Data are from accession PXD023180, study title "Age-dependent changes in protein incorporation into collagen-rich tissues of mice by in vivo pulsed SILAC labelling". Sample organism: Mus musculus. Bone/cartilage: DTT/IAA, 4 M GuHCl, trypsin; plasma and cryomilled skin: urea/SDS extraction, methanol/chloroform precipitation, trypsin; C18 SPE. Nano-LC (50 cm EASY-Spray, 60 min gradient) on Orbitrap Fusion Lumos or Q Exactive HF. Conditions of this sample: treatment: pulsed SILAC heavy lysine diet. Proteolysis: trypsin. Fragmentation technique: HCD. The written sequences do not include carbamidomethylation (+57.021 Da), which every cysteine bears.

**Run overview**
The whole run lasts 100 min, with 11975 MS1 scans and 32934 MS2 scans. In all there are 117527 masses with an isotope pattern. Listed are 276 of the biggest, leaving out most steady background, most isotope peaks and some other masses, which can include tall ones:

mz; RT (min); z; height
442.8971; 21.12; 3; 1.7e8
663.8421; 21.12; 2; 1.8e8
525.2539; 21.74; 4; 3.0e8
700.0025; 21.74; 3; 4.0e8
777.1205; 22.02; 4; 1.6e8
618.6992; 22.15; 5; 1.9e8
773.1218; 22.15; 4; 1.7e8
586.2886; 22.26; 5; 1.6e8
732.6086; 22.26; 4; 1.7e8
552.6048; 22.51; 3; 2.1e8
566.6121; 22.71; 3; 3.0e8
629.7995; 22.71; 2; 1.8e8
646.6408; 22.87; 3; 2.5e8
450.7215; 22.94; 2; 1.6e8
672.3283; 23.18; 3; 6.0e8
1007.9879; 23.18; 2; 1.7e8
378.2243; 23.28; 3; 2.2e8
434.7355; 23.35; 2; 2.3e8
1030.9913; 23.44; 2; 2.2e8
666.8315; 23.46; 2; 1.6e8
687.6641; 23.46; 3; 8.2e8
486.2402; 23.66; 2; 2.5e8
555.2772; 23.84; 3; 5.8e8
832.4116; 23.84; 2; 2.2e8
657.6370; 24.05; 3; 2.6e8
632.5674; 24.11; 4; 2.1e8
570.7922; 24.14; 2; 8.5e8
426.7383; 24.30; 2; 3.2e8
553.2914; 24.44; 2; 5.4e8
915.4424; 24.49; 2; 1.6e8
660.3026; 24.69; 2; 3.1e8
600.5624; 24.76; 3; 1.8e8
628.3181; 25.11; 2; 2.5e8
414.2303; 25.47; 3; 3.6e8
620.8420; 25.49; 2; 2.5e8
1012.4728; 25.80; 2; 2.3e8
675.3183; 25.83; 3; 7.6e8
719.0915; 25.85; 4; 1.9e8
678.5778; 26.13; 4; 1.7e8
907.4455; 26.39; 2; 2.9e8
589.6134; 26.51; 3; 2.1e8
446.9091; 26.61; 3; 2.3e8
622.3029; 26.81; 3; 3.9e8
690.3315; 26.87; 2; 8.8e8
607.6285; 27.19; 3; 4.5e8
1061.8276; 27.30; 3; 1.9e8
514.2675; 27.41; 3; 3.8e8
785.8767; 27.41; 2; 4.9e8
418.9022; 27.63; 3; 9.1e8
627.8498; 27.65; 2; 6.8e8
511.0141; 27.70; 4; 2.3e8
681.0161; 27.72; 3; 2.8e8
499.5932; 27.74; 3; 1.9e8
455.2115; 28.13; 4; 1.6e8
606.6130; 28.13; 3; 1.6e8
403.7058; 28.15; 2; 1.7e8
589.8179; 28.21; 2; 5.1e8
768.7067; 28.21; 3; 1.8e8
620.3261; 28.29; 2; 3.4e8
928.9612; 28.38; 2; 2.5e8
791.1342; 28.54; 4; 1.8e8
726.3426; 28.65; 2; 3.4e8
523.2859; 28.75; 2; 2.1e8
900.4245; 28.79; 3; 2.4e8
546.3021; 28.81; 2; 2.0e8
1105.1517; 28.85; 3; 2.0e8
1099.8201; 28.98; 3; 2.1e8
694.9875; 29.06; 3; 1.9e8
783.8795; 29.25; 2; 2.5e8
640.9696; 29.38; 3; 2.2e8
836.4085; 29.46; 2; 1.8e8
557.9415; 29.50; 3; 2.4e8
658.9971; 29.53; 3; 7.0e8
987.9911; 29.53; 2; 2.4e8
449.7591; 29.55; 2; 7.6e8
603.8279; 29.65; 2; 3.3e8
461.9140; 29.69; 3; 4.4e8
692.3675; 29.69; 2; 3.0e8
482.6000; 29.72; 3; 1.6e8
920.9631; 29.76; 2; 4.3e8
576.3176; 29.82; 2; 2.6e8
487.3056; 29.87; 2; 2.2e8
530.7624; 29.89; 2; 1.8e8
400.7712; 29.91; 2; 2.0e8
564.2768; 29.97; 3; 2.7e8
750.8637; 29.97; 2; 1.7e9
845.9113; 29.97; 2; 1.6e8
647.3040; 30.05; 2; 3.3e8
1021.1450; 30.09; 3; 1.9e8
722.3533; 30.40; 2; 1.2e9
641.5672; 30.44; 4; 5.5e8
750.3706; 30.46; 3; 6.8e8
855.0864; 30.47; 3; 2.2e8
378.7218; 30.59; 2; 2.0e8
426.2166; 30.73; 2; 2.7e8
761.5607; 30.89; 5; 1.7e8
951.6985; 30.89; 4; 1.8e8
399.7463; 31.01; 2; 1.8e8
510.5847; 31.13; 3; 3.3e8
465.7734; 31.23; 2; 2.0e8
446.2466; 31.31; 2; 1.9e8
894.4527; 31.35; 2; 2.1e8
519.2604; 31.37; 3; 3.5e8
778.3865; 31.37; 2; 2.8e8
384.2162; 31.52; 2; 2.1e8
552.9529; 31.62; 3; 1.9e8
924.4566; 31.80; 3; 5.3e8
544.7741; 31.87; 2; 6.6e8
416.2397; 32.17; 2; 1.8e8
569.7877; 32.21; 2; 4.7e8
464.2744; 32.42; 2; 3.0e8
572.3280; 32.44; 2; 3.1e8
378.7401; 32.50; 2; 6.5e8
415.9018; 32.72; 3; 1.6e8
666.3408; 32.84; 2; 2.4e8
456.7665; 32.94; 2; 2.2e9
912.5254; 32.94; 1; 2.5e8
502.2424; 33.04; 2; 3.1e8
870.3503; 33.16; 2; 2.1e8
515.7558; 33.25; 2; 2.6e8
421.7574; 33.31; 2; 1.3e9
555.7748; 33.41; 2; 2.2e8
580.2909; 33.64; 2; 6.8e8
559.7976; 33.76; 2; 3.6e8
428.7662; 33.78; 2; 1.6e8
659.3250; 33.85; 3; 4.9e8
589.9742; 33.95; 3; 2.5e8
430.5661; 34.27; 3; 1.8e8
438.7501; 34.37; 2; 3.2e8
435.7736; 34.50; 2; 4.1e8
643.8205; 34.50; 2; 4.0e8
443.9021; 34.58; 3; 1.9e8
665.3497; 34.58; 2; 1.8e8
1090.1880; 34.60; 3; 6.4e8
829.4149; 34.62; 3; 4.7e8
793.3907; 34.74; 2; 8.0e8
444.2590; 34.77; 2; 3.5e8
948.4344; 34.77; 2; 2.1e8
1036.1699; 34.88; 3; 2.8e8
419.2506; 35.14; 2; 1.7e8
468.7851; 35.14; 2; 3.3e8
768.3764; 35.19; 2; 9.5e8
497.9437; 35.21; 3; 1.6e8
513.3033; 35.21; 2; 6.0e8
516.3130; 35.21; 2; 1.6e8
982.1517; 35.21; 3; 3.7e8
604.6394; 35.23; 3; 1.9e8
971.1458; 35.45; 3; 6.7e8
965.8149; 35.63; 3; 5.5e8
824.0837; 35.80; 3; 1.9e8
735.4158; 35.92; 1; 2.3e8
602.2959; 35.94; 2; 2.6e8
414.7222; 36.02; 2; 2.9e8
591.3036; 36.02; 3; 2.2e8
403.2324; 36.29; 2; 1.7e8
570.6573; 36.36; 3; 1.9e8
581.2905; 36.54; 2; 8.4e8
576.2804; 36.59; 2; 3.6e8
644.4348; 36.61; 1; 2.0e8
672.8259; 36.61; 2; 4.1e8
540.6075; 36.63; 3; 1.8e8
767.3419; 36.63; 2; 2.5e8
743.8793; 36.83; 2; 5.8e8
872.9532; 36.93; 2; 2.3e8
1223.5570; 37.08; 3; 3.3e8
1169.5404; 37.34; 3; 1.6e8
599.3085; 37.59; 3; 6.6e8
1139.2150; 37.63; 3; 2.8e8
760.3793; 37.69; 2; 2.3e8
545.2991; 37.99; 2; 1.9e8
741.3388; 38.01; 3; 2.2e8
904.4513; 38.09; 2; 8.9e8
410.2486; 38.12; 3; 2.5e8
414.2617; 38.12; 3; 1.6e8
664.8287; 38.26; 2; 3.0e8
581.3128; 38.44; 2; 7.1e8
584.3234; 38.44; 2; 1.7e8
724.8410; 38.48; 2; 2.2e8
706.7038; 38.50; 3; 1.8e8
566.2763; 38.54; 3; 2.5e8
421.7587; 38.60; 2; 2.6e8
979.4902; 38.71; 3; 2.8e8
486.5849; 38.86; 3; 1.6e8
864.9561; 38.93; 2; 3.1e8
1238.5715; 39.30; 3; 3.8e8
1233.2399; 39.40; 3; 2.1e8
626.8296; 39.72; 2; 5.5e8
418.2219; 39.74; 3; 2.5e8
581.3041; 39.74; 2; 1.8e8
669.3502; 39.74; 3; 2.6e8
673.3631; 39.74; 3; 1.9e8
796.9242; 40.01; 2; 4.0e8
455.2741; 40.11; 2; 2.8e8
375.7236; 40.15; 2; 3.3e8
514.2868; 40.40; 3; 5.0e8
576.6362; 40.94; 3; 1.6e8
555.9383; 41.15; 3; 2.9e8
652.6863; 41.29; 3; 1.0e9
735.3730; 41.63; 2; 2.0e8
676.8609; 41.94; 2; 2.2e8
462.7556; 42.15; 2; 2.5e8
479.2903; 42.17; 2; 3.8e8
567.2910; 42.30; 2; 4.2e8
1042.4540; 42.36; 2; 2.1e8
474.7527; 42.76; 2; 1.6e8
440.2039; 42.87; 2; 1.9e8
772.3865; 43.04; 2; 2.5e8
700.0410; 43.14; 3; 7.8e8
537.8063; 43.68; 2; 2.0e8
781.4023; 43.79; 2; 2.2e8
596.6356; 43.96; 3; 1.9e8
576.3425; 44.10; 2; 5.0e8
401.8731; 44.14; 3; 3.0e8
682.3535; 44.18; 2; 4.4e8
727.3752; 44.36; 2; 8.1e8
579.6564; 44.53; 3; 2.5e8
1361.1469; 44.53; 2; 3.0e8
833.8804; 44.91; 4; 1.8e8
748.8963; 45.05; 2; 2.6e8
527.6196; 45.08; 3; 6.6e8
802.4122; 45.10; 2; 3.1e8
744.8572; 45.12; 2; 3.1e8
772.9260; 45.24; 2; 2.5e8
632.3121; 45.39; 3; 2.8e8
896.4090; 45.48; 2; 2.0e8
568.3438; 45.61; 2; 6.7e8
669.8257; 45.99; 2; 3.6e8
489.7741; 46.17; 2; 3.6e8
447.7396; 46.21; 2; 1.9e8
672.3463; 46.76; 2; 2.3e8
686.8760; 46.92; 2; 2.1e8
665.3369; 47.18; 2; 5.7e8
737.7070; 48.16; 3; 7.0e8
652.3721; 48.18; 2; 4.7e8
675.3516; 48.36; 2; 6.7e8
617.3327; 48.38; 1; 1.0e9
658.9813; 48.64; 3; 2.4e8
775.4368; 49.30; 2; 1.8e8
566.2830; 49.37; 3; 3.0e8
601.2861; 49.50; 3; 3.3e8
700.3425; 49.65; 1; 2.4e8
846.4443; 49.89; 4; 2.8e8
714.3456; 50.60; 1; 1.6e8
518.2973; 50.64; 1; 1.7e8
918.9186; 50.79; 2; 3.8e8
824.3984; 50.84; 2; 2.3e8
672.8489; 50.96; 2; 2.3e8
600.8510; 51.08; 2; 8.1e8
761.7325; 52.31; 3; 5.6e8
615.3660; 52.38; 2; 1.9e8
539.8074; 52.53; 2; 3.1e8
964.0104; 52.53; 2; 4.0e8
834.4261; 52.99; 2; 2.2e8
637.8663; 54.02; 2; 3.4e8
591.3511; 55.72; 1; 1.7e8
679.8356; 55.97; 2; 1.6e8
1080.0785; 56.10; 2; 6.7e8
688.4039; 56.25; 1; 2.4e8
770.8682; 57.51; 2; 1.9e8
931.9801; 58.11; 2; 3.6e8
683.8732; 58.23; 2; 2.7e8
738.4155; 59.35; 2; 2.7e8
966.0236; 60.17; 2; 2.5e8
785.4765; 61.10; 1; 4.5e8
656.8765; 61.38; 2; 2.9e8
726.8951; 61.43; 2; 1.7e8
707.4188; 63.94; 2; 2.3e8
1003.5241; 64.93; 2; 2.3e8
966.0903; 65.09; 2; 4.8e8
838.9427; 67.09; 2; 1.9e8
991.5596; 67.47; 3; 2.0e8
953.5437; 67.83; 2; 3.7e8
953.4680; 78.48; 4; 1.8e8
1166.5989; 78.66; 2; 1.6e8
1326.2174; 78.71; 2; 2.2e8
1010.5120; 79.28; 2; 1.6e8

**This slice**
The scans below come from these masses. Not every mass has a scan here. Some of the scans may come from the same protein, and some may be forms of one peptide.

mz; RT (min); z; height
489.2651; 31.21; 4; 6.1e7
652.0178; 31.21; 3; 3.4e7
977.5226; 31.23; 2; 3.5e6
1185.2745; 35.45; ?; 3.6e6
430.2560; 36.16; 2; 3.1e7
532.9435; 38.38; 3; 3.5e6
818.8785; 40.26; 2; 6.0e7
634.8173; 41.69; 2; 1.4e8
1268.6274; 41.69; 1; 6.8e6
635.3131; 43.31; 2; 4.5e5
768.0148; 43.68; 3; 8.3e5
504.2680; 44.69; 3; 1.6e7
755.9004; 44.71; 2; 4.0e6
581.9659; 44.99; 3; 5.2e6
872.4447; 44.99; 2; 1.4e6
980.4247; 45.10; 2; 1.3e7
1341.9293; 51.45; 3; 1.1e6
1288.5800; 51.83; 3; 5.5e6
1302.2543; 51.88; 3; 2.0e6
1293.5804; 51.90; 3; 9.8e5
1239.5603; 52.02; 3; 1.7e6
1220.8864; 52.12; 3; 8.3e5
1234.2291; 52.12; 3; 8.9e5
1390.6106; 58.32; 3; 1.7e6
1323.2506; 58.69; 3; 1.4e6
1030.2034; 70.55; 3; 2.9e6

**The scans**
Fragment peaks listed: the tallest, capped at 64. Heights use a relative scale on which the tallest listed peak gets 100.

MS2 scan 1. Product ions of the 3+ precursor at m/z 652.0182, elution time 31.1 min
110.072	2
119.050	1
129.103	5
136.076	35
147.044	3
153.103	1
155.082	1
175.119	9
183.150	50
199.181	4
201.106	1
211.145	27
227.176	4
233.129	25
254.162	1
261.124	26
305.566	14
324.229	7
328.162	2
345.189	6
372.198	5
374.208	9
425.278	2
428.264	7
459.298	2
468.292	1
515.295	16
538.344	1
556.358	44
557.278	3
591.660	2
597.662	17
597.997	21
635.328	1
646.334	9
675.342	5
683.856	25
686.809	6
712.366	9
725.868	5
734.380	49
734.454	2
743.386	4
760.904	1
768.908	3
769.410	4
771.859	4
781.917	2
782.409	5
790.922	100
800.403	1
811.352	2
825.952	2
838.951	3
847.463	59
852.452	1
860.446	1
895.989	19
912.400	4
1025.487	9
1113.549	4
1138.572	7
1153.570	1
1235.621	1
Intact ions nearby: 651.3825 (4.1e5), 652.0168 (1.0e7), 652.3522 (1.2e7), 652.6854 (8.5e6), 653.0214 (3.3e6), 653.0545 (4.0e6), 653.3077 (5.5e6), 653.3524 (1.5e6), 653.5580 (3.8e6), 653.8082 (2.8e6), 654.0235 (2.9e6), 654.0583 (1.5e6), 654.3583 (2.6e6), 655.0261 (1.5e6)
Candidate peptides:
1. YPIITPRPACGGDKPGVR (confident, 99%)
Source protein: Aggrecan core protein (Acan, Q61282)
Assignments:
110.072	2	none
119.050	1	none
129.103	5	none
136.076	35	immonium Y
147.044	3	none
153.103	1	none
155.082	1	internal PG
175.119	9	y(1)
183.150	50	internal PI-28
199.181	4	internal II-28
201.106	1	none
211.145	27	internal PI
227.176	4	internal II
233.129	25	a(2)
254.162	1	internal PR
261.124	26	b(2)
305.566	14	none
324.229	7	internal PII
328.162	2	none
345.189	6	none
372.198	5	none
374.208	9	b(3)
425.278	2	internal PIIT
428.264	7	y(4)
459.298	2	none
468.292	1	internal ITPR
515.295	16	none
538.344	1	none
556.358	44	y(5)
557.278	3	y(11)^2
591.660	2	none
597.662	17	y(17)^3
597.997	21	y(17)^3 iso1
635.328	1	y(12)^2
646.334	9	none
675.342	5	y(13)-17^2
683.856	25	y(13)^2
686.809	6	none
712.366	9	none
725.868	5	y(14)-17^2
734.380	49	y(14)^2
734.454	2	none
743.386	4	none
760.904	1	none
768.908	3	none
769.410	4	none
771.859	4	none
781.917	2	y(15)-18^2
782.409	5	y(15)-17^2
790.922	100	y(15)^2
800.403	1	none
811.352	2	none
825.952	2	none
838.951	3	y(16)-17^2
847.463	59	y(16)^2
852.452	1	none
860.446	1	none
895.989	19	y(17)^2
912.400	4	none
1025.487	9	none
1113.549	4	y(11)
1138.572	7	none
1153.570	1	none
1235.621	1	none

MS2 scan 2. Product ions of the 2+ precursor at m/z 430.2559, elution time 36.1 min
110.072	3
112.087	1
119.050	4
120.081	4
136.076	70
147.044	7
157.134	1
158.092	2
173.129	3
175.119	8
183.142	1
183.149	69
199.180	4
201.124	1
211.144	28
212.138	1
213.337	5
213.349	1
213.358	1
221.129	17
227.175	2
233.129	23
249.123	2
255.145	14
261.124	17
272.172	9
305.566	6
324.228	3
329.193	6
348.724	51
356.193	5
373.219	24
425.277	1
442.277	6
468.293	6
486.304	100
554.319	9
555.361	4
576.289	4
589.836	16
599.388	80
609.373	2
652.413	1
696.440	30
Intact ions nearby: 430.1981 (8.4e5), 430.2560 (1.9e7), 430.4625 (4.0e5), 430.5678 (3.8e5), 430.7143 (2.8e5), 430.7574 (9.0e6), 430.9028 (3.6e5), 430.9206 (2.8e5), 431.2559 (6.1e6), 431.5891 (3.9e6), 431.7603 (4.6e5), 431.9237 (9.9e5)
Compared with scan 1, this peptide measures about 1094.54 Da lighter. Recurring here: scan 1's b(2) and y(1). Shifted by that mass, divided by the ion's charge: that scan's y(17)^2 to 348.724 (y(6)^2 here).
Candidate peptides:
1. YPIITPR (confident, 99%)
Source protein: Aggrecan core protein (Acan, Q61282) (or a close relative)
Assignments:
110.072	3	none
112.087	1	immonium R-17
119.050	4	none
120.081	4	none
136.076	70	immonium Y
147.044	7	none
157.134	1	none
158.092	2	y(1)-17
173.129	3	none
175.119	8	y(1)
183.142	1	none
183.149	69	internal PI-28
199.180	4	internal II-28
201.124	1	none
211.144	28	internal PI
212.138	1	none
213.337	5	none
213.349	1	none
213.358	1	none
221.129	17	none
227.175	2	internal II
233.129	23	a(2)
249.123	2	none
255.145	14	y(2)-17
261.124	17	b(2)
272.172	9	y(2)
305.566	6	none
324.228	3	internal PII
329.193	6	none
348.724	51	y(6)^2
356.193	5	b(3)-18
373.219	24	y(3)
425.277	1	internal PIIT
442.277	6	none
468.293	6	y(4)-18
486.304	100	y(4)
554.319	9	none
555.361	4	none
576.289	4	none
589.836	16	none
599.388	80	y(5)
609.373	2	none
652.413	1	none
696.440	30	y(6)

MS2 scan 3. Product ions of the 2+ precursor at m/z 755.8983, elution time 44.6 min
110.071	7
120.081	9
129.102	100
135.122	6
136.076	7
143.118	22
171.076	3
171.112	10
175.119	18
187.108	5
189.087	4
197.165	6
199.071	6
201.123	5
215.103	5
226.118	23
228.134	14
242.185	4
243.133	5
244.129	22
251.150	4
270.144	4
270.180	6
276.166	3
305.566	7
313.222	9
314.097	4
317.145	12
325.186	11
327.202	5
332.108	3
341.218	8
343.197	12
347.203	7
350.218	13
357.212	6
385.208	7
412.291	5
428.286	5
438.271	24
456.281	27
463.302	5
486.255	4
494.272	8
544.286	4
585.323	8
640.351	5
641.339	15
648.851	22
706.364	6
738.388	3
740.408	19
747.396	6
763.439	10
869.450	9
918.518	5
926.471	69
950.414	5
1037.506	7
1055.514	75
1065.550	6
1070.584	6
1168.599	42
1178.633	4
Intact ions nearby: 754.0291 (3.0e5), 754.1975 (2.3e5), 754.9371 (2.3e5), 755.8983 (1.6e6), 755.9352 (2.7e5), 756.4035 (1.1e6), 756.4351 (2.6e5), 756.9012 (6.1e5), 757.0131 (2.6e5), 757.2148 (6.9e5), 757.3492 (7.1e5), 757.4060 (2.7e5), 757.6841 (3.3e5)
Candidate peptides:
1. VDKLEGEVFFATR (confident, 99%)
Source protein: Aggrecan core protein (Acan, Q61282)
Assignments:
110.071	7	none
120.081	9	immonium F
129.102	100	none
135.122	6	none
136.076	7	none
143.118	22	none
171.076	3	none
171.112	10	none
175.119	18	y(1)
187.108	5	a(2)
189.087	4	none
197.165	6	none
199.071	6	none
201.123	5	none
215.103	5	b(2)
226.118	23	none
228.134	14	none
242.185	4	internal KL
243.133	5	internal LE
244.129	22	internal DK
251.150	4	none
270.144	4	none
270.180	6	none
276.166	3	y(2)
305.566	7	none
313.222	9	none
314.097	4	none
317.145	12	none
325.186	11	b(3)-18
327.202	5	none
332.108	3	none
341.218	8	none
343.197	12	b(3)
347.203	7	y(3)
350.218	13	none
357.212	6	internal DKL
385.208	7	none
412.291	5	none
428.286	5	a(4)
438.271	24	b(4)-18
456.281	27	b(4)
463.302	5	none
486.255	4	internal DKLE
494.272	8	y(4)
544.286	4	none
585.323	8	b(5)
640.351	5	none
641.339	15	y(5)
648.851	22	y(11)^2
706.364	6	y(12)^2
738.388	3	none
740.408	19	y(6)
747.396	6	none
763.439	10	none
869.450	9	y(7)
918.518	5	none
926.471	69	y(8)
950.414	5	none
1037.506	7	y(9)-18
1055.514	75	y(9)
1065.550	6	none
1070.584	6	none
1168.599	42	y(10)
1178.633	4	none

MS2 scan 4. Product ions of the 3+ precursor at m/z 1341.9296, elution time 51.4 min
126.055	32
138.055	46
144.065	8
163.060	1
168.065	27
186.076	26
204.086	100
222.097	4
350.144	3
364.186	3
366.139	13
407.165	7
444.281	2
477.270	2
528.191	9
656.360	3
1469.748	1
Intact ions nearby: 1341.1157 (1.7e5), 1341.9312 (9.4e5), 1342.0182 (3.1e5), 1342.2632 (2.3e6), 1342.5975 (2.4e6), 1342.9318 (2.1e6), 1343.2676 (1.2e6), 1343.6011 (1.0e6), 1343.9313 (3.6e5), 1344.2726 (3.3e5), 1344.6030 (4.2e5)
Candidate peptides: unassigned

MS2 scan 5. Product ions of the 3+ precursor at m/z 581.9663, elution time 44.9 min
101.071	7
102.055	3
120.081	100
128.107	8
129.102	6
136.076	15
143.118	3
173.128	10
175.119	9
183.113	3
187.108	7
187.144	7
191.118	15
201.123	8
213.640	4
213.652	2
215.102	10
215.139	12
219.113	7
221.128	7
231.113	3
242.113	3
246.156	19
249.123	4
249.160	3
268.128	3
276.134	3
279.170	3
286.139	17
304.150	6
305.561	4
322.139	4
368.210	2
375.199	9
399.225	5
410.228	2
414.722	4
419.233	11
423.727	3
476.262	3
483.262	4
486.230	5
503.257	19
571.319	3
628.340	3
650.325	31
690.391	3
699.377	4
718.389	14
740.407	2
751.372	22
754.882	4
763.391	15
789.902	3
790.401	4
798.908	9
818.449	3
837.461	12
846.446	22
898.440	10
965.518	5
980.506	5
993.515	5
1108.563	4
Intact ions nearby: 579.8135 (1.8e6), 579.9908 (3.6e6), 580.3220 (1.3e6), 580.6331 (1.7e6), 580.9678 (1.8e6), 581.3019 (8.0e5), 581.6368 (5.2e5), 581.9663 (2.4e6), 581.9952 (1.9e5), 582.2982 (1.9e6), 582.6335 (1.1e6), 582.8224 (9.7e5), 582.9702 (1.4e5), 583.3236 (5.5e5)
Candidate peptides:
1. FATRLEQFTFQEAR (confident, 99%)
Source protein: Aggrecan core protein (Acan, Q61282)
Assignments:
101.071	7	immonium Q
102.055	3	immonium E
120.081	100	immonium F
128.107	8	none
129.102	6	none
136.076	15	none
143.118	3	none
173.128	10	none
175.119	9	y(1)
183.113	3	none
187.108	7	none
187.144	7	none
191.118	15	a(2)
201.123	8	none
213.640	4	none
213.652	2	none
215.102	10	none
215.139	12	none
219.113	7	b(2)
221.128	7	internal FT-28
231.113	3	internal FT-18
242.113	3	none
246.156	19	y(2)
249.123	4	internal FT
249.160	3	none
268.128	3	none
276.134	3	internal QF
279.170	3	none
286.139	17	none
304.150	6	none
305.561	4	none
322.139	4	none
368.210	2	none
375.199	9	y(3)
399.225	5	none
410.228	2	none
414.722	4	b(7)-18^2
419.233	11	none
423.727	3	b(7)^2
476.262	3	b(4)
483.262	4	none
486.230	5	y(4)-17
503.257	19	y(4)
571.319	3	none
628.340	3	none
650.325	31	y(5)
690.391	3	a(6)
699.377	4	none
718.389	14	b(6)
740.407	2	none
751.372	22	y(6)
754.882	4	y(12)-17^2
763.391	15	y(12)^2
789.902	3	y(13)-18^2
790.401	4	y(13)-17^2
798.908	9	y(13)^2
818.449	3	a(7)
837.461	12	none
846.446	22	b(7)
898.440	10	y(7)
965.518	5	a(8)
980.506	5	none
993.515	5	b(8)
1108.563	4	none

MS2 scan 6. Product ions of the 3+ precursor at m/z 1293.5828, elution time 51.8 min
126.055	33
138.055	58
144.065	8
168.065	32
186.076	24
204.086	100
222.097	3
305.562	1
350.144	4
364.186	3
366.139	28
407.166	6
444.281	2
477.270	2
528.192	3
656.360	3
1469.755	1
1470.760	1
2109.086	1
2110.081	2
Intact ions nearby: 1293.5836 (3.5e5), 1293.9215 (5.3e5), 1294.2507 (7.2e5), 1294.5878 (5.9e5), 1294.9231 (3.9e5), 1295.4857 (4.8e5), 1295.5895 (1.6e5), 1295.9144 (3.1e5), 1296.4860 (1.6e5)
Candidate peptides: not identified

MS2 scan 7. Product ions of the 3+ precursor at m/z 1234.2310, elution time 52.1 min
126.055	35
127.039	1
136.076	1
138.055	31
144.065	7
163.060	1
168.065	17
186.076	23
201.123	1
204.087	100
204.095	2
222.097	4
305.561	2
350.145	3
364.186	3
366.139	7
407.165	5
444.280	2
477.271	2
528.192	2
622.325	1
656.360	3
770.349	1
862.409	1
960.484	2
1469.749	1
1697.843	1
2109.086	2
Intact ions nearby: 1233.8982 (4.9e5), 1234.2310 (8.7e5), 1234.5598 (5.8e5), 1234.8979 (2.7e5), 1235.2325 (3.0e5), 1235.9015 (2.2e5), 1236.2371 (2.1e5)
Candidate peptides: no confident match

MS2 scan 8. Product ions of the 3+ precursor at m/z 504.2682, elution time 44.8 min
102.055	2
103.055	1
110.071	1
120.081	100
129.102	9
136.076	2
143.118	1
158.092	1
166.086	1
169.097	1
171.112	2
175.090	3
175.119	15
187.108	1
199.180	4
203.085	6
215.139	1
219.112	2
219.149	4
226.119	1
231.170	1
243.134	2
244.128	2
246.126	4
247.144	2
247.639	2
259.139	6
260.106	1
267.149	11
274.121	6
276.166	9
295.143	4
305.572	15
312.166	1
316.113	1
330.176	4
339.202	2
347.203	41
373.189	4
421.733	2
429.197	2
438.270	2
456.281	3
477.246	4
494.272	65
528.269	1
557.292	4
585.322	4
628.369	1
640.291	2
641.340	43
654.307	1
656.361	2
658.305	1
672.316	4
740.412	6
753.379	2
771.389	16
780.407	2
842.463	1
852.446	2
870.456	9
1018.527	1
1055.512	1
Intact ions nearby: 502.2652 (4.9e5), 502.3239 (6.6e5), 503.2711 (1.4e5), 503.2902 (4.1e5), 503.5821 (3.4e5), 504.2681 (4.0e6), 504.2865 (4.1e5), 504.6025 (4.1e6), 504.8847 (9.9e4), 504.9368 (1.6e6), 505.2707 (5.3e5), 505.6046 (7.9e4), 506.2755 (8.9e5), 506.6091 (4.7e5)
The same neutral mass as scan 3, at another charge and at about the same time. The peaks in common include that scan's b(5), y(1), y(2), y(3), y(4), y(5), y(6) and y(9).
Candidate peptides:
1. VDKLEGEVFFATR (confident, 99%)
Source protein: Aggrecan core protein (Acan, Q61282)
Assignments:
102.055	2	immonium E
103.055	1	none
110.071	1	none
120.081	100	immonium F
129.102	9	none
136.076	2	none
143.118	1	none
158.092	1	y(1)-17
166.086	1	none
169.097	1	none
171.112	2	none
175.090	3	none
175.119	15	y(1)
187.108	1	a(2)
199.180	4	none
203.085	6	none
215.139	1	internal LE-28
219.112	2	internal FA
219.149	4	internal VF-28
226.119	1	none
231.170	1	none
243.134	2	internal LE
244.128	2	internal DK
246.126	4	none
247.144	2	internal VF
247.639	2	y(4)^2
259.139	6	y(2)-17
260.106	1	none
267.149	11	internal FF-28
274.121	6	none
276.166	9	y(2)
295.143	4	internal FF
305.572	15	none
312.166	1	y(5)-18^2
316.113	1	internal EGE
330.176	4	y(3)-17
339.202	2	none
347.203	41	y(3)
373.189	4	none
421.733	2	none
429.197	2	internal LEGE
438.270	2	b(4)-18
456.281	3	b(4)
477.246	4	y(4)-17
494.272	65	y(4)
528.269	1	none
557.292	4	none
585.322	4	b(5)
628.369	1	none
640.291	2	none
641.340	43	y(5)
654.307	1	none
656.361	2	none
658.305	1	none
672.316	4	none
740.412	6	y(6)
753.379	2	b(7)-18
771.389	16	b(7)
780.407	2	none
842.463	1	a(8)
852.446	2	b(8)-18
870.456	9	b(8)
1018.527	1	none
1055.512	1	y(9)

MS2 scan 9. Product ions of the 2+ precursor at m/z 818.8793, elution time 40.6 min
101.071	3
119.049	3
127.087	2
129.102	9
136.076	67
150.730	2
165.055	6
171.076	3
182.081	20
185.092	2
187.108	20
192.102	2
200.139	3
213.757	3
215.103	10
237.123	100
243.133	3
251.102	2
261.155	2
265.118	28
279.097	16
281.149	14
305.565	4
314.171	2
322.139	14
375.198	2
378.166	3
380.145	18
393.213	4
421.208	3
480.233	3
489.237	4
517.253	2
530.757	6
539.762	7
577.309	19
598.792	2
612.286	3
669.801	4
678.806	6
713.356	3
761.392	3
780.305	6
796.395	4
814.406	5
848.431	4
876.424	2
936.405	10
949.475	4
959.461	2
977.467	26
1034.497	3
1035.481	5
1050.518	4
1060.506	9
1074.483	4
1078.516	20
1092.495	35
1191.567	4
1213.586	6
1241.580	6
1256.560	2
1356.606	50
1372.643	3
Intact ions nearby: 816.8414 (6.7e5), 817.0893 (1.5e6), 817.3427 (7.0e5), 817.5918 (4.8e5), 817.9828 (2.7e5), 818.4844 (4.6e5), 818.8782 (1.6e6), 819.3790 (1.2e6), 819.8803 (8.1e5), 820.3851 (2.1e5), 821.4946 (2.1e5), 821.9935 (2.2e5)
Candidate peptides:
1. TYGVRPSSETYDVY (confident, 99%)
Source protein: Aggrecan core protein (Acan, Q61282)
Assignments:
101.071	3	none
119.049	3	none
127.087	2	none
129.102	9	none
136.076	67	immonium Y
150.730	2	none
165.055	6	none
171.076	3	none
182.081	20	y(1)
185.092	2	internal PS
187.108	20	internal DV-28
192.102	2	none
200.139	3	none
213.757	3	none
215.103	10	internal DV
237.123	100	a(2)
243.133	3	none
251.102	2	internal YD-28
261.155	2	none
265.118	28	b(2)
279.097	16	internal YD
281.149	14	y(2)
305.565	4	none
314.171	2	none
322.139	14	b(3)
375.198	2	none
378.166	3	y(3)-18
380.145	18	internal TYD
393.213	4	a(4)
421.208	3	b(4)
480.233	3	b(9)-18^2
489.237	4	b(9)^2
517.253	2	none
530.757	6	b(10)-18^2
539.762	7	b(10)^2
577.309	19	b(5)
598.792	2	none
612.286	3	b(11)-18^2
669.801	4	b(12)-18^2
678.806	6	b(12)^2
713.356	3	none
761.392	3	b(7)
780.305	6	none
796.395	4	none
814.406	5	none
848.431	4	b(8)
876.424	2	none
936.405	10	none
949.475	4	a(9)
959.461	2	b(9)-18
977.467	26	b(9)
1034.497	3	none
1035.481	5	none
1050.518	4	a(10)
1060.506	9	b(10)-18
1074.483	4	none
1078.516	20	b(10)
1092.495	35	none
1191.567	4	none
1213.586	6	a(11)
1241.580	6	b(11)
1256.560	2	none
1356.606	50	b(12)
1372.643	3	y(12)

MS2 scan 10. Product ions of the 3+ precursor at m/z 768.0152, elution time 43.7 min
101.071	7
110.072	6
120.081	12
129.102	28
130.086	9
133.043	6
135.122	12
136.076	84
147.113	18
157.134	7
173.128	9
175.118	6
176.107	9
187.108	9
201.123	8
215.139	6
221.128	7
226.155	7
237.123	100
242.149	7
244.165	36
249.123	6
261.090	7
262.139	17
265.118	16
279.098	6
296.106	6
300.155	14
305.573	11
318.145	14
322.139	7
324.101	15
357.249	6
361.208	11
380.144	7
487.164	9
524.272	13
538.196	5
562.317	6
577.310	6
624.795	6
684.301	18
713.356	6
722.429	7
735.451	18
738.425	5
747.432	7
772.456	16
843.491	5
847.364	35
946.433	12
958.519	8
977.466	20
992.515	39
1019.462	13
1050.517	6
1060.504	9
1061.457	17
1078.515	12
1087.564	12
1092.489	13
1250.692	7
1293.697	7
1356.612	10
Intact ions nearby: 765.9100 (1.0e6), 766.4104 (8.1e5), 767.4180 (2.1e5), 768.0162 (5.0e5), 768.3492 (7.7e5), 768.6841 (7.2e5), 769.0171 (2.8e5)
Compared with scan 9, this peptide measures about 665.28 Da heavier. Recurring here: scan 9's b(2), b(3), b(5), b(9), b(10) and b(12). Shifted by that mass: scan 9's y(1) to 847.364 (y(6) here), y(2) to 946.433 (y(7) here).
Candidate peptides:
1. TYGVRPSSETYDVYCYVDK (confident, 99%)
Source protein: Aggrecan core protein (Acan, Q61282)
Assignments:
101.071	7	none
110.072	6	none
120.081	12	none
129.102	28	y(1)-18
130.086	9	y(1)-17
133.043	6	immonium C(cam)
135.122	12	none
136.076	84	immonium Y
147.113	18	y(1)
157.134	7	none
173.128	9	none
175.118	6	none
176.107	9	none
187.108	9	none
201.123	8	none
215.139	6	none
221.128	7	none
226.155	7	none
237.123	100	a(2)
242.149	7	none
244.165	36	none
249.123	6	none
261.090	7	none
262.139	17	y(2)
265.118	16	b(2)
279.098	6	internal YD
296.106	6	internal YC-28
300.155	14	none
305.573	11	none
318.145	14	none
322.139	7	b(3)
324.101	15	internal YC
357.249	6	none
361.208	11	y(3)
380.144	7	internal TYD
487.164	9	internal YCY
524.272	13	y(4)
538.196	5	internal DVYC
562.317	6	none
577.310	6	b(5)
624.795	6	none
684.301	18	y(5)
713.356	6	none
722.429	7	none
735.451	18	none
738.425	5	none
747.432	7	none
772.456	16	none
843.491	5	none
847.364	35	y(6)
946.433	12	y(7)
958.519	8	none
977.466	20	b(9)
992.515	39	none
1019.462	13	y(17)^2
1050.517	6	a(10)
1060.504	9	b(10)-18
1061.457	17	y(8)
1078.515	12	b(10)
1087.564	12	none
1092.489	13	y(18)-17^2
1250.692	7	none
1293.697	7	none
1356.612	10	b(12)

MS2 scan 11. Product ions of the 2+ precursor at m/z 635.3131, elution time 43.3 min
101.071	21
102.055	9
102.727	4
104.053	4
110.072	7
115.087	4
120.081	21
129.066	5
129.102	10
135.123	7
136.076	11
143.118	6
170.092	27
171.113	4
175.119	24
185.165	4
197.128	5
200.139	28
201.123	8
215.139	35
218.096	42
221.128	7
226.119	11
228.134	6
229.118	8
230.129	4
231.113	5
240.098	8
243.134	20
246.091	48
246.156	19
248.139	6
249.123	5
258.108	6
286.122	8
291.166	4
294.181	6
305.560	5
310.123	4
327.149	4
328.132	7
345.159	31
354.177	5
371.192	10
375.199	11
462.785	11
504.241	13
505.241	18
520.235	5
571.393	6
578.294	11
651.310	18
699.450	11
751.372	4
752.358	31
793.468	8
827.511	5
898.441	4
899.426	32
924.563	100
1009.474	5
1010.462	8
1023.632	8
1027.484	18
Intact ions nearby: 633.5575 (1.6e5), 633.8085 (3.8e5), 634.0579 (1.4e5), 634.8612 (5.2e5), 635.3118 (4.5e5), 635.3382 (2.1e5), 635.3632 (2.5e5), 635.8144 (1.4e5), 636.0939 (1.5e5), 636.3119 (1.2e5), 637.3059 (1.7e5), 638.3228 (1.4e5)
Relative to scan 5, this peptide measures about 474.27 Da lighter. Recurring here: that scan's y(1), y(2) and y(3).
Candidate peptides:
1. LEQFTFQ[+0.9840]EAR (fairly confident, 90%)
Source protein: Aggrecan core protein (Acan, Q61282)
Assignments:
101.071	21	immonium Q
102.055	9	immonium E
102.727	4	none
104.053	4	none
110.072	7	none
115.087	4	none
120.081	21	immonium F
129.066	5	none
129.102	10	none
135.123	7	none
136.076	11	none
143.118	6	none
170.092	27	none
171.113	4	none
175.119	24	y(1)
185.165	4	none
197.128	5	none
200.139	28	none
201.123	8	none
215.139	35	a(2)
218.096	42	none
221.128	7	none
226.119	11	none
228.134	6	none
229.118	8	none
230.129	4	none
231.113	5	none
240.098	8	none
243.134	20	b(2)
246.091	48	none
246.156	19	y(2)
248.139	6	none
249.123	5	none
258.108	6	none
286.122	8	none
291.166	4	none
294.181	6	none
305.560	5	none
310.123	4	none
327.149	4	none
328.132	7	none
345.159	31	none
354.177	5	none
371.192	10	b(3)
375.199	11	y(3)
462.785	11	none
504.241	13	y(4)
505.241	18	y(8)-18^2
520.235	5	none
571.393	6	none
578.294	11	none
651.310	18	y(5)
699.450	11	none
751.372	4	none
752.358	31	y(6)
793.468	8	none
827.511	5	none
898.441	4	none
899.426	32	y(7)
924.563	100	none
1009.474	5	y(8)-18
1010.462	8	y(8)-17
1023.632	8	none
1027.484	18	y(8)

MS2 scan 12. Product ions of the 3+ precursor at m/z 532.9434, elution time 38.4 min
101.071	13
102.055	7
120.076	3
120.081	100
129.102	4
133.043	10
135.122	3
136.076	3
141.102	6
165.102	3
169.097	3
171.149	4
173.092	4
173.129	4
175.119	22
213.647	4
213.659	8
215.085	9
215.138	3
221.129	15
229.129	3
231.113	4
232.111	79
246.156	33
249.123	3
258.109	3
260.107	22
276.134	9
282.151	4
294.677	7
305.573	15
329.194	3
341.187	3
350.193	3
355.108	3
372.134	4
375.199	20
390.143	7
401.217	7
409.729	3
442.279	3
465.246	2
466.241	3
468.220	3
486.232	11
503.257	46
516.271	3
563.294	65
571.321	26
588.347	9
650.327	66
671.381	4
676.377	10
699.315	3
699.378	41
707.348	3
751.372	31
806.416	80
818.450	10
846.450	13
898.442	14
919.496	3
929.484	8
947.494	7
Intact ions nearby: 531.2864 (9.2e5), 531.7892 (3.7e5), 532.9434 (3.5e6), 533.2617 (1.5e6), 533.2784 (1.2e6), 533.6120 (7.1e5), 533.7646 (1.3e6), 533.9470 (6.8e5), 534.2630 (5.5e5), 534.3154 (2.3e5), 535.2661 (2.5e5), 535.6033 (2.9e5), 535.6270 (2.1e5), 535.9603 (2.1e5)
Against scan 5, this peptide measures about 147.07 Da lighter. Recurring here: scan 5's y(1), y(2), y(3), y(4), y(5), y(6) and y(7). Shifted by that mass, divided by the ion's charge: that scan's b(4) to 329.194 (b(3) here), b(6) to 571.321 (b(5) here), b(7) to 699.378 (b(6) here), b(7)^2 to 350.193 (b(6)^2 here), b(8) to 846.450 (b(7) here).
Candidate peptides:
1. ATRLEQFTFQEAR (confident, 99%)
Source protein: Aggrecan core protein (Acan, Q61282)
Assignments:
101.071	13	immonium Q
102.055	7	immonium E
120.076	3	none
120.081	100	immonium F
129.102	4	none
133.043	10	none
135.122	3	none
136.076	3	none
141.102	6	none
165.102	3	b(3)^2
169.097	3	none
171.149	4	none
173.092	4	b(2)
173.129	4	none
175.119	22	y(1)
213.647	4	none
213.659	8	none
215.085	9	none
215.138	3	none
221.129	15	internal FT-28
229.129	3	y(2)-17
231.113	4	internal FT-18
232.111	79	none
246.156	33	y(2)
249.123	3	internal FT
258.109	3	internal EQ
260.107	22	none
276.134	9	internal QF
282.151	4	none
294.677	7	none
305.573	15	none
329.194	3	b(3)
341.187	3	b(6)-18^2
350.193	3	b(6)^2
355.108	3	none
372.134	4	none
375.199	20	y(3)
390.143	7	none
401.217	7	none
409.729	3	none
442.279	3	b(4)
465.246	2	b(8)-18^2
466.241	3	none
468.220	3	none
486.232	11	y(4)-17
503.257	46	y(4)
516.271	3	none
563.294	65	none
571.321	26	b(5)
588.347	9	none
650.327	66	y(5)
671.381	4	a(6)
676.377	10	none
699.315	3	none
699.378	41	b(6)
707.348	3	none
751.372	31	y(6)
806.416	80	none
818.450	10	a(7)
846.450	13	b(7)
898.442	14	y(7)
919.496	3	a(8)
929.484	8	b(8)-18
947.494	7	b(8)

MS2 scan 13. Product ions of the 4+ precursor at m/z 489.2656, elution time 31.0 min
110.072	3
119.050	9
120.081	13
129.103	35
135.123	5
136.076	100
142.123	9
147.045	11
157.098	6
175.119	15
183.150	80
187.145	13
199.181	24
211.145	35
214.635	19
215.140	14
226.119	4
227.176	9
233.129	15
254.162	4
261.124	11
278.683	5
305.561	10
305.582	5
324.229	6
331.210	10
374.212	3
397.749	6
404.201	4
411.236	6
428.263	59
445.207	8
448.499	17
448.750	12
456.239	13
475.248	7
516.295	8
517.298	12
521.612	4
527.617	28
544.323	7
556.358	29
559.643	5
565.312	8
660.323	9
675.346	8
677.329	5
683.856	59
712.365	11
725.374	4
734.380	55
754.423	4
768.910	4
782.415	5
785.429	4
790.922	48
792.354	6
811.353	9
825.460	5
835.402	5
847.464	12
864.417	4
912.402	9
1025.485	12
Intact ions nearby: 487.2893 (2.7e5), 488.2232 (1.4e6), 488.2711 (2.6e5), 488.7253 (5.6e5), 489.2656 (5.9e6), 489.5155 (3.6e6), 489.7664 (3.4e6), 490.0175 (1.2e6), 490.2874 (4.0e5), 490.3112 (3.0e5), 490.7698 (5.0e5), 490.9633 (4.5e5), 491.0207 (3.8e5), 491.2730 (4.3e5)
The same neutral mass as scan 1, in a different charge state and at about the same time. Shared peaks include that scan's b(3), y(1), y(4), y(5), y(13)^2, y(14)^2, y(15)^2 and y(16)^2.
Candidate peptides:
1. YPIITPRPACGGDKPGVR (confident, 99%)
Source protein: Aggrecan core protein (Acan, Q61282)
Assignments:
110.072	3	none
119.050	9	none
120.081	13	none
129.103	35	internal GV-28
135.123	5	none
136.076	100	immonium Y
142.123	9	none
147.045	11	none
157.098	6	internal GV
175.119	15	y(1)
183.150	80	internal PI-28
187.145	13	internal IT-28
199.181	24	internal II-28
211.145	35	internal PI
214.635	19	y(4)^2
215.140	14	internal IT
226.119	4	none
227.176	9	internal II
233.129	15	a(2)
254.162	4	internal PR
261.124	11	b(2)
278.683	5	y(5)^2
305.561	10	none
305.582	5	none
324.229	6	internal PII
331.210	10	y(3)
374.212	3	b(3)
397.749	6	none
404.201	4	none
411.236	6	y(4)-17
428.263	59	y(4)
445.207	8	none
448.499	17	y(17)^4
448.750	12	y(17)^4 iso1
456.239	13	y(13)^3
475.248	7	none
516.295	8	none
517.298	12	none
521.612	4	none
527.617	28	y(15)^3
544.323	7	none
556.358	29	y(5)
559.643	5	none
565.312	8	y(16)^3
660.323	9	none
675.346	8	y(13)-17^2
677.329	5	none
683.856	59	y(13)^2
712.365	11	none
725.374	4	y(14)-18^2
734.380	55	y(14)^2
754.423	4	none
768.910	4	none
782.415	5	y(15)-17^2
785.429	4	y(8)
790.922	48	y(15)^2
792.354	6	none
811.353	9	none
825.460	5	none
835.402	5	none
847.464	12	y(16)^2
864.417	4	none
912.402	9	none
1025.485	12	none

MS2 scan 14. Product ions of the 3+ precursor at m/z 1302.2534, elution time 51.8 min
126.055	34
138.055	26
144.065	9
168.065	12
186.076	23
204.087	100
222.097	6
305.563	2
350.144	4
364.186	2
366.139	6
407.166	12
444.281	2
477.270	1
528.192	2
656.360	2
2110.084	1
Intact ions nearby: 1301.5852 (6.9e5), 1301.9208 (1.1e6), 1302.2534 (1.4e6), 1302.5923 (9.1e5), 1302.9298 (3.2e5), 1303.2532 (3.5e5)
Candidate peptides: unidentified

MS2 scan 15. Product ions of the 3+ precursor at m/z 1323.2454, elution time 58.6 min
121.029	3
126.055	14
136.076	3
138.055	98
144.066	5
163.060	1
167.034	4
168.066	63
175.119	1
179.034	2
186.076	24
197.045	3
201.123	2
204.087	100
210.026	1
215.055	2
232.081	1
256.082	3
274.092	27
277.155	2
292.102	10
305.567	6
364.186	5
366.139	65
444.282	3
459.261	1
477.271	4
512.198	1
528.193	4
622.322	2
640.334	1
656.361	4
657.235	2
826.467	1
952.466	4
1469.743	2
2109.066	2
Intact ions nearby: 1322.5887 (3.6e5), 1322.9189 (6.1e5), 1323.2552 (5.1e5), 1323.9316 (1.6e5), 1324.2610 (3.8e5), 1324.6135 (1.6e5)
Candidate peptides: unknown

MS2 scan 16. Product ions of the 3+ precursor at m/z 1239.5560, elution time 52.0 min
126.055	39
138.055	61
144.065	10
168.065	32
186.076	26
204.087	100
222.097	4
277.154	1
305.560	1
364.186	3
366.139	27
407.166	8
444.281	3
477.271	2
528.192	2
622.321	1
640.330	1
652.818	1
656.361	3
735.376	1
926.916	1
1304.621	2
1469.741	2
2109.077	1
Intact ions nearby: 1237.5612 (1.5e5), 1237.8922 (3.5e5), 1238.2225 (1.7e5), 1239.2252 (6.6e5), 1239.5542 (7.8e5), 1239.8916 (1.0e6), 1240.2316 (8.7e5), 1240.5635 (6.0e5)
Candidate peptides: no peptide assigned

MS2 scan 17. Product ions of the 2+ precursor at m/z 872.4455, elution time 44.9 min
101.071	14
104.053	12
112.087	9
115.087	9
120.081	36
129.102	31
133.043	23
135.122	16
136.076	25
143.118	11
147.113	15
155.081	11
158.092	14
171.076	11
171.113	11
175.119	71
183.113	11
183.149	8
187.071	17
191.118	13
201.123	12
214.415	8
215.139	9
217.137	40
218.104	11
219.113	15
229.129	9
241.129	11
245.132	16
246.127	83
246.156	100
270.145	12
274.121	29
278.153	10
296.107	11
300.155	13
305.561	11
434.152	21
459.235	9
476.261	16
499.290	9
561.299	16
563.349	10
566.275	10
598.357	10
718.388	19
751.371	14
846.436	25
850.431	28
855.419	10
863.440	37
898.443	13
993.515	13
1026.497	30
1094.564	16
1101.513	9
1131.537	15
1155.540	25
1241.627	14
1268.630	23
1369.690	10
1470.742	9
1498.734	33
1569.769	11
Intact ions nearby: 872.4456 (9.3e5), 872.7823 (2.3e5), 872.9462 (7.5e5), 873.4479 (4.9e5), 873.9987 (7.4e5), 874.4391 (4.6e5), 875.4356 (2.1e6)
The same neutral mass as scan 5, in a different charge state and at about the same time. Shared peaks include scan 5's b(2), b(4), b(6), b(8), y(1), y(2), y(6) and y(7).
Candidate peptides:
1. FATRLEQFTFQEAR (confident, 99%)
Source protein: Aggrecan core protein (Acan, Q61282)
Assignments:
101.071	14	immonium Q
104.053	12	none
112.087	9	immonium R-17
115.087	9	none
120.081	36	immonium F
129.102	31	none
133.043	23	none
135.122	16	none
136.076	25	none
143.118	11	none
147.113	15	none
155.081	11	none
158.092	14	y(1)-17
171.076	11	none
171.113	11	none
175.119	71	y(1)
183.113	11	none
183.149	8	none
187.071	17	none
191.118	13	a(2)
201.123	12	none
214.415	8	none
215.139	9	none
217.137	40	none
218.104	11	none
219.113	15	b(2)
229.129	9	y(2)-17
241.129	11	none
245.132	16	none
246.127	83	none
246.156	100	y(2)
270.145	12	none
274.121	29	none
278.153	10	none
296.107	11	none
300.155	13	none
305.561	11	none
434.152	21	none
459.235	9	b(4)-17
476.261	16	b(4)
499.290	9	none
561.299	16	none
563.349	10	none
566.275	10	none
598.357	10	none
718.388	19	b(6)
751.371	14	y(6)
846.436	25	none
850.431	28	none
855.419	10	none
863.440	37	p-18^2
898.443	13	y(7)
993.515	13	b(8)
1026.497	30	y(8)
1094.564	16	b(9)
1101.513	9	none
1131.537	15	none
1155.540	25	y(9)
1241.627	14	b(10)
1268.630	23	y(10)
1369.690	10	b(11)
1470.742	9	a(12)
1498.734	33	b(12)
1569.769	11	b(13)

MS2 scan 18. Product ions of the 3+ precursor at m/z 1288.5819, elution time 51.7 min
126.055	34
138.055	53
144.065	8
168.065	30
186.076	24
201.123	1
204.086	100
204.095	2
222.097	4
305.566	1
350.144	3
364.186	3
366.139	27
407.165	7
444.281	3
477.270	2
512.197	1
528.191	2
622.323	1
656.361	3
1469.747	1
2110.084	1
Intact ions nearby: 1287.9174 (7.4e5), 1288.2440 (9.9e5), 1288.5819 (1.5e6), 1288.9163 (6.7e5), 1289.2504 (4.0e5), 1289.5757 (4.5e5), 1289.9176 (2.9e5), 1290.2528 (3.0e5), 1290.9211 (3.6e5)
Candidate peptides: no reliable match

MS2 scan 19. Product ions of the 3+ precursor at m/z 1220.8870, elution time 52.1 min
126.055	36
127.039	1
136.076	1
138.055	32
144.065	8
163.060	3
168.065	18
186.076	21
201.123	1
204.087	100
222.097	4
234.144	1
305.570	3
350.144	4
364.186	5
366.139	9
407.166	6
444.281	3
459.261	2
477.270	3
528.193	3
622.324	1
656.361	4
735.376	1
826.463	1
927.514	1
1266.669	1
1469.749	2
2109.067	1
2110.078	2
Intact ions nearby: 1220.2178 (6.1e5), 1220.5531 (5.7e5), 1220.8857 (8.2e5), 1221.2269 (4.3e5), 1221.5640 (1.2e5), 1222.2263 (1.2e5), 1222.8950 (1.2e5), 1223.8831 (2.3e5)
Candidate peptides: none found

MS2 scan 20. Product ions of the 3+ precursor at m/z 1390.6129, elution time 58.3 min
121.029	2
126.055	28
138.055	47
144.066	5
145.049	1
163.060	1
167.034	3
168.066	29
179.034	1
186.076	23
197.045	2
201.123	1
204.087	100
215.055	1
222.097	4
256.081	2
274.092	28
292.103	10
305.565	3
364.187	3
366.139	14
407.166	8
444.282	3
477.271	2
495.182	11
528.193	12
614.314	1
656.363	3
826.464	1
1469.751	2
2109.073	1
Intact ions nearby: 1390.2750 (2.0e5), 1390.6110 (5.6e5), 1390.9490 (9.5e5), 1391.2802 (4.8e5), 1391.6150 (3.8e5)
Candidate peptides: unassigned

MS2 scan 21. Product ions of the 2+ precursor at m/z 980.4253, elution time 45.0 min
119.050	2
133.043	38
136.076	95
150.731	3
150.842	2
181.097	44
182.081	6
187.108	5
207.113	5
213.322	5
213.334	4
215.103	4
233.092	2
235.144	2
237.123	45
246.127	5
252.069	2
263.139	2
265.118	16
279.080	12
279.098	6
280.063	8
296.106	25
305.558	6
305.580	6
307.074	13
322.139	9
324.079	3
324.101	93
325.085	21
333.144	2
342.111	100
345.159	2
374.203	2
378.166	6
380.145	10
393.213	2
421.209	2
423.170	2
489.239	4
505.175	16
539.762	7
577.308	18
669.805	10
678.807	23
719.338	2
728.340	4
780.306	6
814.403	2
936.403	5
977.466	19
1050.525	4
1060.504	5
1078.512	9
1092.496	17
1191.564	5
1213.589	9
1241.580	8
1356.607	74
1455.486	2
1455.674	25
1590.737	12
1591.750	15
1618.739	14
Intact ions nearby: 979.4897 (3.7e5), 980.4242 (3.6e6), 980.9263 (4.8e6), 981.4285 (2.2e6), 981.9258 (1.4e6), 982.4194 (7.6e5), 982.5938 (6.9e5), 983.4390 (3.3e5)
Against scan 9, the neutral mass is about 323.09 Da heavier. Shared peaks include that scan's b(9), b(9)^2, b(10), b(10)^2, b(11), b(12), b(12)^2 and y(1).
Candidate peptides:
1. TYGVRPSSETYDVYCY (confident, 99%)
Source protein: Aggrecan core protein (Acan, Q61282)
Assignments:
119.050	2	none
133.043	38	immonium C(cam)
136.076	95	immonium Y
150.731	3	none
150.842	2	none
181.097	44	none
182.081	6	y(1)
187.108	5	internal DV-28
207.113	5	none
213.322	5	none
213.334	4	none
215.103	4	internal DV
233.092	2	none
235.144	2	internal VY-28
237.123	45	a(2)
246.127	5	none
252.069	2	none
263.139	2	internal VY
265.118	16	b(2)
279.080	12	none
279.098	6	internal YD
280.063	8	none
296.106	25	none
305.558	6	none
305.580	6	none
307.074	13	none
322.139	9	b(3)
324.079	3	none
324.101	93	y(2)-18
325.085	21	none
333.144	2	none
342.111	100	y(2)
345.159	2	none
374.203	2	none
378.166	6	internal YDV
380.145	10	internal TYD
393.213	2	a(4)
421.209	2	b(4)
423.170	2	internal VYC
489.239	4	b(9)^2
505.175	16	y(3)
539.762	7	b(10)^2
577.308	18	b(5)
669.805	10	b(12)-18^2
678.807	23	b(12)^2
719.338	2	b(13)-18^2
728.340	4	b(13)^2
780.306	6	none
814.403	2	none
936.403	5	none
977.466	19	b(9)
1050.525	4	a(10)
1060.504	5	b(10)-18
1078.512	9	b(10)
1092.496	17	none
1191.564	5	none
1213.589	9	a(11)
1241.580	8	b(11)
1356.607	74	b(12)
1455.486	2	none
1455.674	25	b(13)
1590.737	12	a(14)
1591.750	15	a(14) iso1
1618.739	14	b(14)

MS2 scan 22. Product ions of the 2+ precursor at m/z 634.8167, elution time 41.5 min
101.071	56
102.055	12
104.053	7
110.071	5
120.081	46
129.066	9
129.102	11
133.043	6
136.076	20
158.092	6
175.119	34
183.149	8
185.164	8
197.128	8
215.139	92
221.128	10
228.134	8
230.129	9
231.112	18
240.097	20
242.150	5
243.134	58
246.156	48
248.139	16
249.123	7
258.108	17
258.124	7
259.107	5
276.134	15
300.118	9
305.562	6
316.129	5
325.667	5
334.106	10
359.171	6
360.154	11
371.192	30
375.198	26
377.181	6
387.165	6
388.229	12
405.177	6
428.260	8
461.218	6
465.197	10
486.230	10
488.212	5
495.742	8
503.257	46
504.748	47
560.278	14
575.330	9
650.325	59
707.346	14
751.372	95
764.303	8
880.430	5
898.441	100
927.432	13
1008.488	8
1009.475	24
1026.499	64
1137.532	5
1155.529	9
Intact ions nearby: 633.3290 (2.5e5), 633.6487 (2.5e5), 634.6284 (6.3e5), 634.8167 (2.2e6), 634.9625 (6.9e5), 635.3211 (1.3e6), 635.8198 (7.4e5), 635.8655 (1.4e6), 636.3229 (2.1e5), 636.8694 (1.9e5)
Against scan 11, the neutral mass is about 0.99 Da lighter. The peaks in common include that scan's b(2), b(3), y(1), y(2) and y(3). Shifted by that mass: scan 11's y(4) to 503.257, y(5) to 650.325, y(6) to 751.372, y(7) to 898.441, y(8) to 1026.499.
Candidate peptides:
1. LEQFTFQEAR (confident, 99%)
Source protein: Aggrecan core protein (Acan, Q61282)
Assignments:
101.071	56	immonium Q
102.055	12	immonium E
104.053	7	none
110.071	5	none
120.081	46	immonium F
129.066	9	none
129.102	11	none
133.043	6	none
136.076	20	none
158.092	6	y(1)-17
175.119	34	y(1)
183.149	8	none
185.164	8	none
197.128	8	none
215.139	92	a(2)
221.128	10	internal FT-28
228.134	8	none
230.129	9	none
231.112	18	internal FT-18
240.097	20	internal EQ-18
242.150	5	none
243.134	58	b(2)
246.156	48	y(2)
248.139	16	internal QF-28
249.123	7	internal FT
258.108	17	internal EQ
258.124	7	none
259.107	5	none
276.134	15	internal QF
300.118	9	none
305.562	6	none
316.129	5	none
325.667	5	y(5)^2
334.106	10	none
359.171	6	internal QFT-18
360.154	11	none
371.192	30	b(3)
375.198	26	y(3)
377.181	6	internal QFT
387.165	6	internal EQF-18
388.229	12	none
405.177	6	internal EQF
428.260	8	none
461.218	6	none
465.197	10	none
486.230	10	y(4)-17
488.212	5	none
495.742	8	none
503.257	46	y(4)
504.748	47	y(8)-18^2
560.278	14	none
575.330	9	none
650.325	59	y(5)
707.346	14	none
751.372	95	y(6)
764.303	8	none
880.430	5	y(7)-18
898.441	100	y(7)
927.432	13	none
1008.488	8	y(8)-18
1009.475	24	y(8)-17
1026.499	64	y(8)
1137.532	5	y(9)-18
1155.529	9	none

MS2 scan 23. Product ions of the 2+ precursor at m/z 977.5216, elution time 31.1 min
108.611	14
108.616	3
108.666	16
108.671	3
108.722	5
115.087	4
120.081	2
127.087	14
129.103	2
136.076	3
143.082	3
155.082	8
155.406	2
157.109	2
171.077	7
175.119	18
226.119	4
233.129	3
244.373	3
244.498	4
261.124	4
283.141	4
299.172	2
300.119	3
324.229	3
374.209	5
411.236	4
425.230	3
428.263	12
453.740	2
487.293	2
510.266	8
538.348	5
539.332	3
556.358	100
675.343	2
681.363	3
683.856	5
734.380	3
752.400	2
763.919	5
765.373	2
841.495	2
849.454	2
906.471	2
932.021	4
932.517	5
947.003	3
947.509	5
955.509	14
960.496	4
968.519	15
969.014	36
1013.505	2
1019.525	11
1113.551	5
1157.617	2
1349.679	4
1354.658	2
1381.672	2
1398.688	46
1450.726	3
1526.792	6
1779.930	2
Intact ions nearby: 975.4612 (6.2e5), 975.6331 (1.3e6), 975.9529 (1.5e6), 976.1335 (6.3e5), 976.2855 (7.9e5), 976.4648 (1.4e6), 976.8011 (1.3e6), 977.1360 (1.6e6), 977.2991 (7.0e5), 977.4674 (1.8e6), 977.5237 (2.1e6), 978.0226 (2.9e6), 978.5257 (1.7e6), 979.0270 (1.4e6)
The same neutral mass as scan 1, in a different charge state and at about the same time. Recurring here: that scan's b(2), b(3), y(1), y(4), y(5), y(11), y(13)^2 and y(14)^2.
Candidate peptides:
1. YPIITPRPACGGDKPGVR (fairly confident, 90%)
Source protein: Aggrecan core protein (Acan, Q61282)
Assignments:
108.611	14	none
108.616	3	none
108.666	16	none
108.671	3	none
108.722	5	none
115.087	4	none
120.081	2	none
127.087	14	internal PG-28
129.103	2	none
136.076	3	immonium Y
143.082	3	none
155.082	8	internal PG
155.406	2	none
157.109	2	y(1)-18
171.077	7	none
175.119	18	y(1)
226.119	4	none
233.129	3	a(2)
244.373	3	none
244.498	4	none
261.124	4	b(2)
283.141	4	none
299.172	2	none
300.119	3	none
324.229	3	internal PII
374.209	5	b(3)
411.236	4	y(4)-17
425.230	3	none
428.263	12	y(4)
453.740	2	none
487.293	2	b(4)
510.266	8	none
538.348	5	none
539.332	3	y(5)-17
556.358	100	y(5)
675.343	2	y(13)-17^2
681.363	3	none
683.856	5	y(13)^2
734.380	3	y(14)^2
752.400	2	none
763.919	5	none
765.373	2	none
841.495	2	b(7)
849.454	2	none
906.471	2	none
932.021	4	none
932.517	5	none
947.003	3	none
947.509	5	none
955.509	14	none
960.496	4	none
968.519	15	p-18^2
969.014	36	p-17^2
1013.505	2	none
1019.525	11	none
1113.551	5	y(11)
1157.617	2	none
1349.679	4	y(13)-17
1354.658	2	none
1381.672	2	b(13)-17
1398.688	46	b(13)
1450.726	3	y(14)-17
1526.792	6	b(14)
1779.930	2	b(17)

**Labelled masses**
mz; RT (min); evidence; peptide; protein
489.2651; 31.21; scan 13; YPIITPRPACGGDKPGVR; Acan
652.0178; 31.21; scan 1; YPIITPRPACGGDKPGVR; Acan
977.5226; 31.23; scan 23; YPIITPRPACGGDKPGVR; Acan
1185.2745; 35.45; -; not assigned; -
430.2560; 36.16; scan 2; YPIITPR; Acan (or a close relative)
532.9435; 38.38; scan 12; ATRLEQFTFQEAR; Acan
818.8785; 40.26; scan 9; TYGVRPSSETYDVY; Acan
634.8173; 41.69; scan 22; LEQFTFQEAR; Acan
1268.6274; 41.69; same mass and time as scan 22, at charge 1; LEQFTFQEAR; Acan
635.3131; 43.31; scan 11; LEQFTFQ[+0.9840]EAR; Acan
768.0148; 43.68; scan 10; TYGVRPSSETYDVYCYVDK; Acan
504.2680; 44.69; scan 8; VDKLEGEVFFATR; Acan
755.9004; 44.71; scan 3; VDKLEGEVFFATR; Acan
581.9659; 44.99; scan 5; FATRLEQFTFQEAR; Acan
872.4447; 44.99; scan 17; FATRLEQFTFQEAR; Acan
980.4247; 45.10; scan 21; TYGVRPSSETYDVYCY; Acan
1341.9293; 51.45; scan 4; not assigned; -
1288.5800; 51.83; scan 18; not assigned; -
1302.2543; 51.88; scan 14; not assigned; -
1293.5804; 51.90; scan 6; not assigned; -
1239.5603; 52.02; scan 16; not assigned; -
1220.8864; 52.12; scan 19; not assigned; -
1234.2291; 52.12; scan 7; not assigned; -
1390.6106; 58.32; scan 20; not assigned; -
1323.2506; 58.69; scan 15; not assigned; -
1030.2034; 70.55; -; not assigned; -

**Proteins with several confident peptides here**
- Scans 1, 2, 3, 5, 8, 9, 10, 11, 12, 13, 17, 21, 22 and 23: 9 peptides of Aggrecan core protein (Acan, Q61282). These scans cover residues 566-604 and 643-660 of its 2132 residues. 1 of the peptides could also come from a close relative.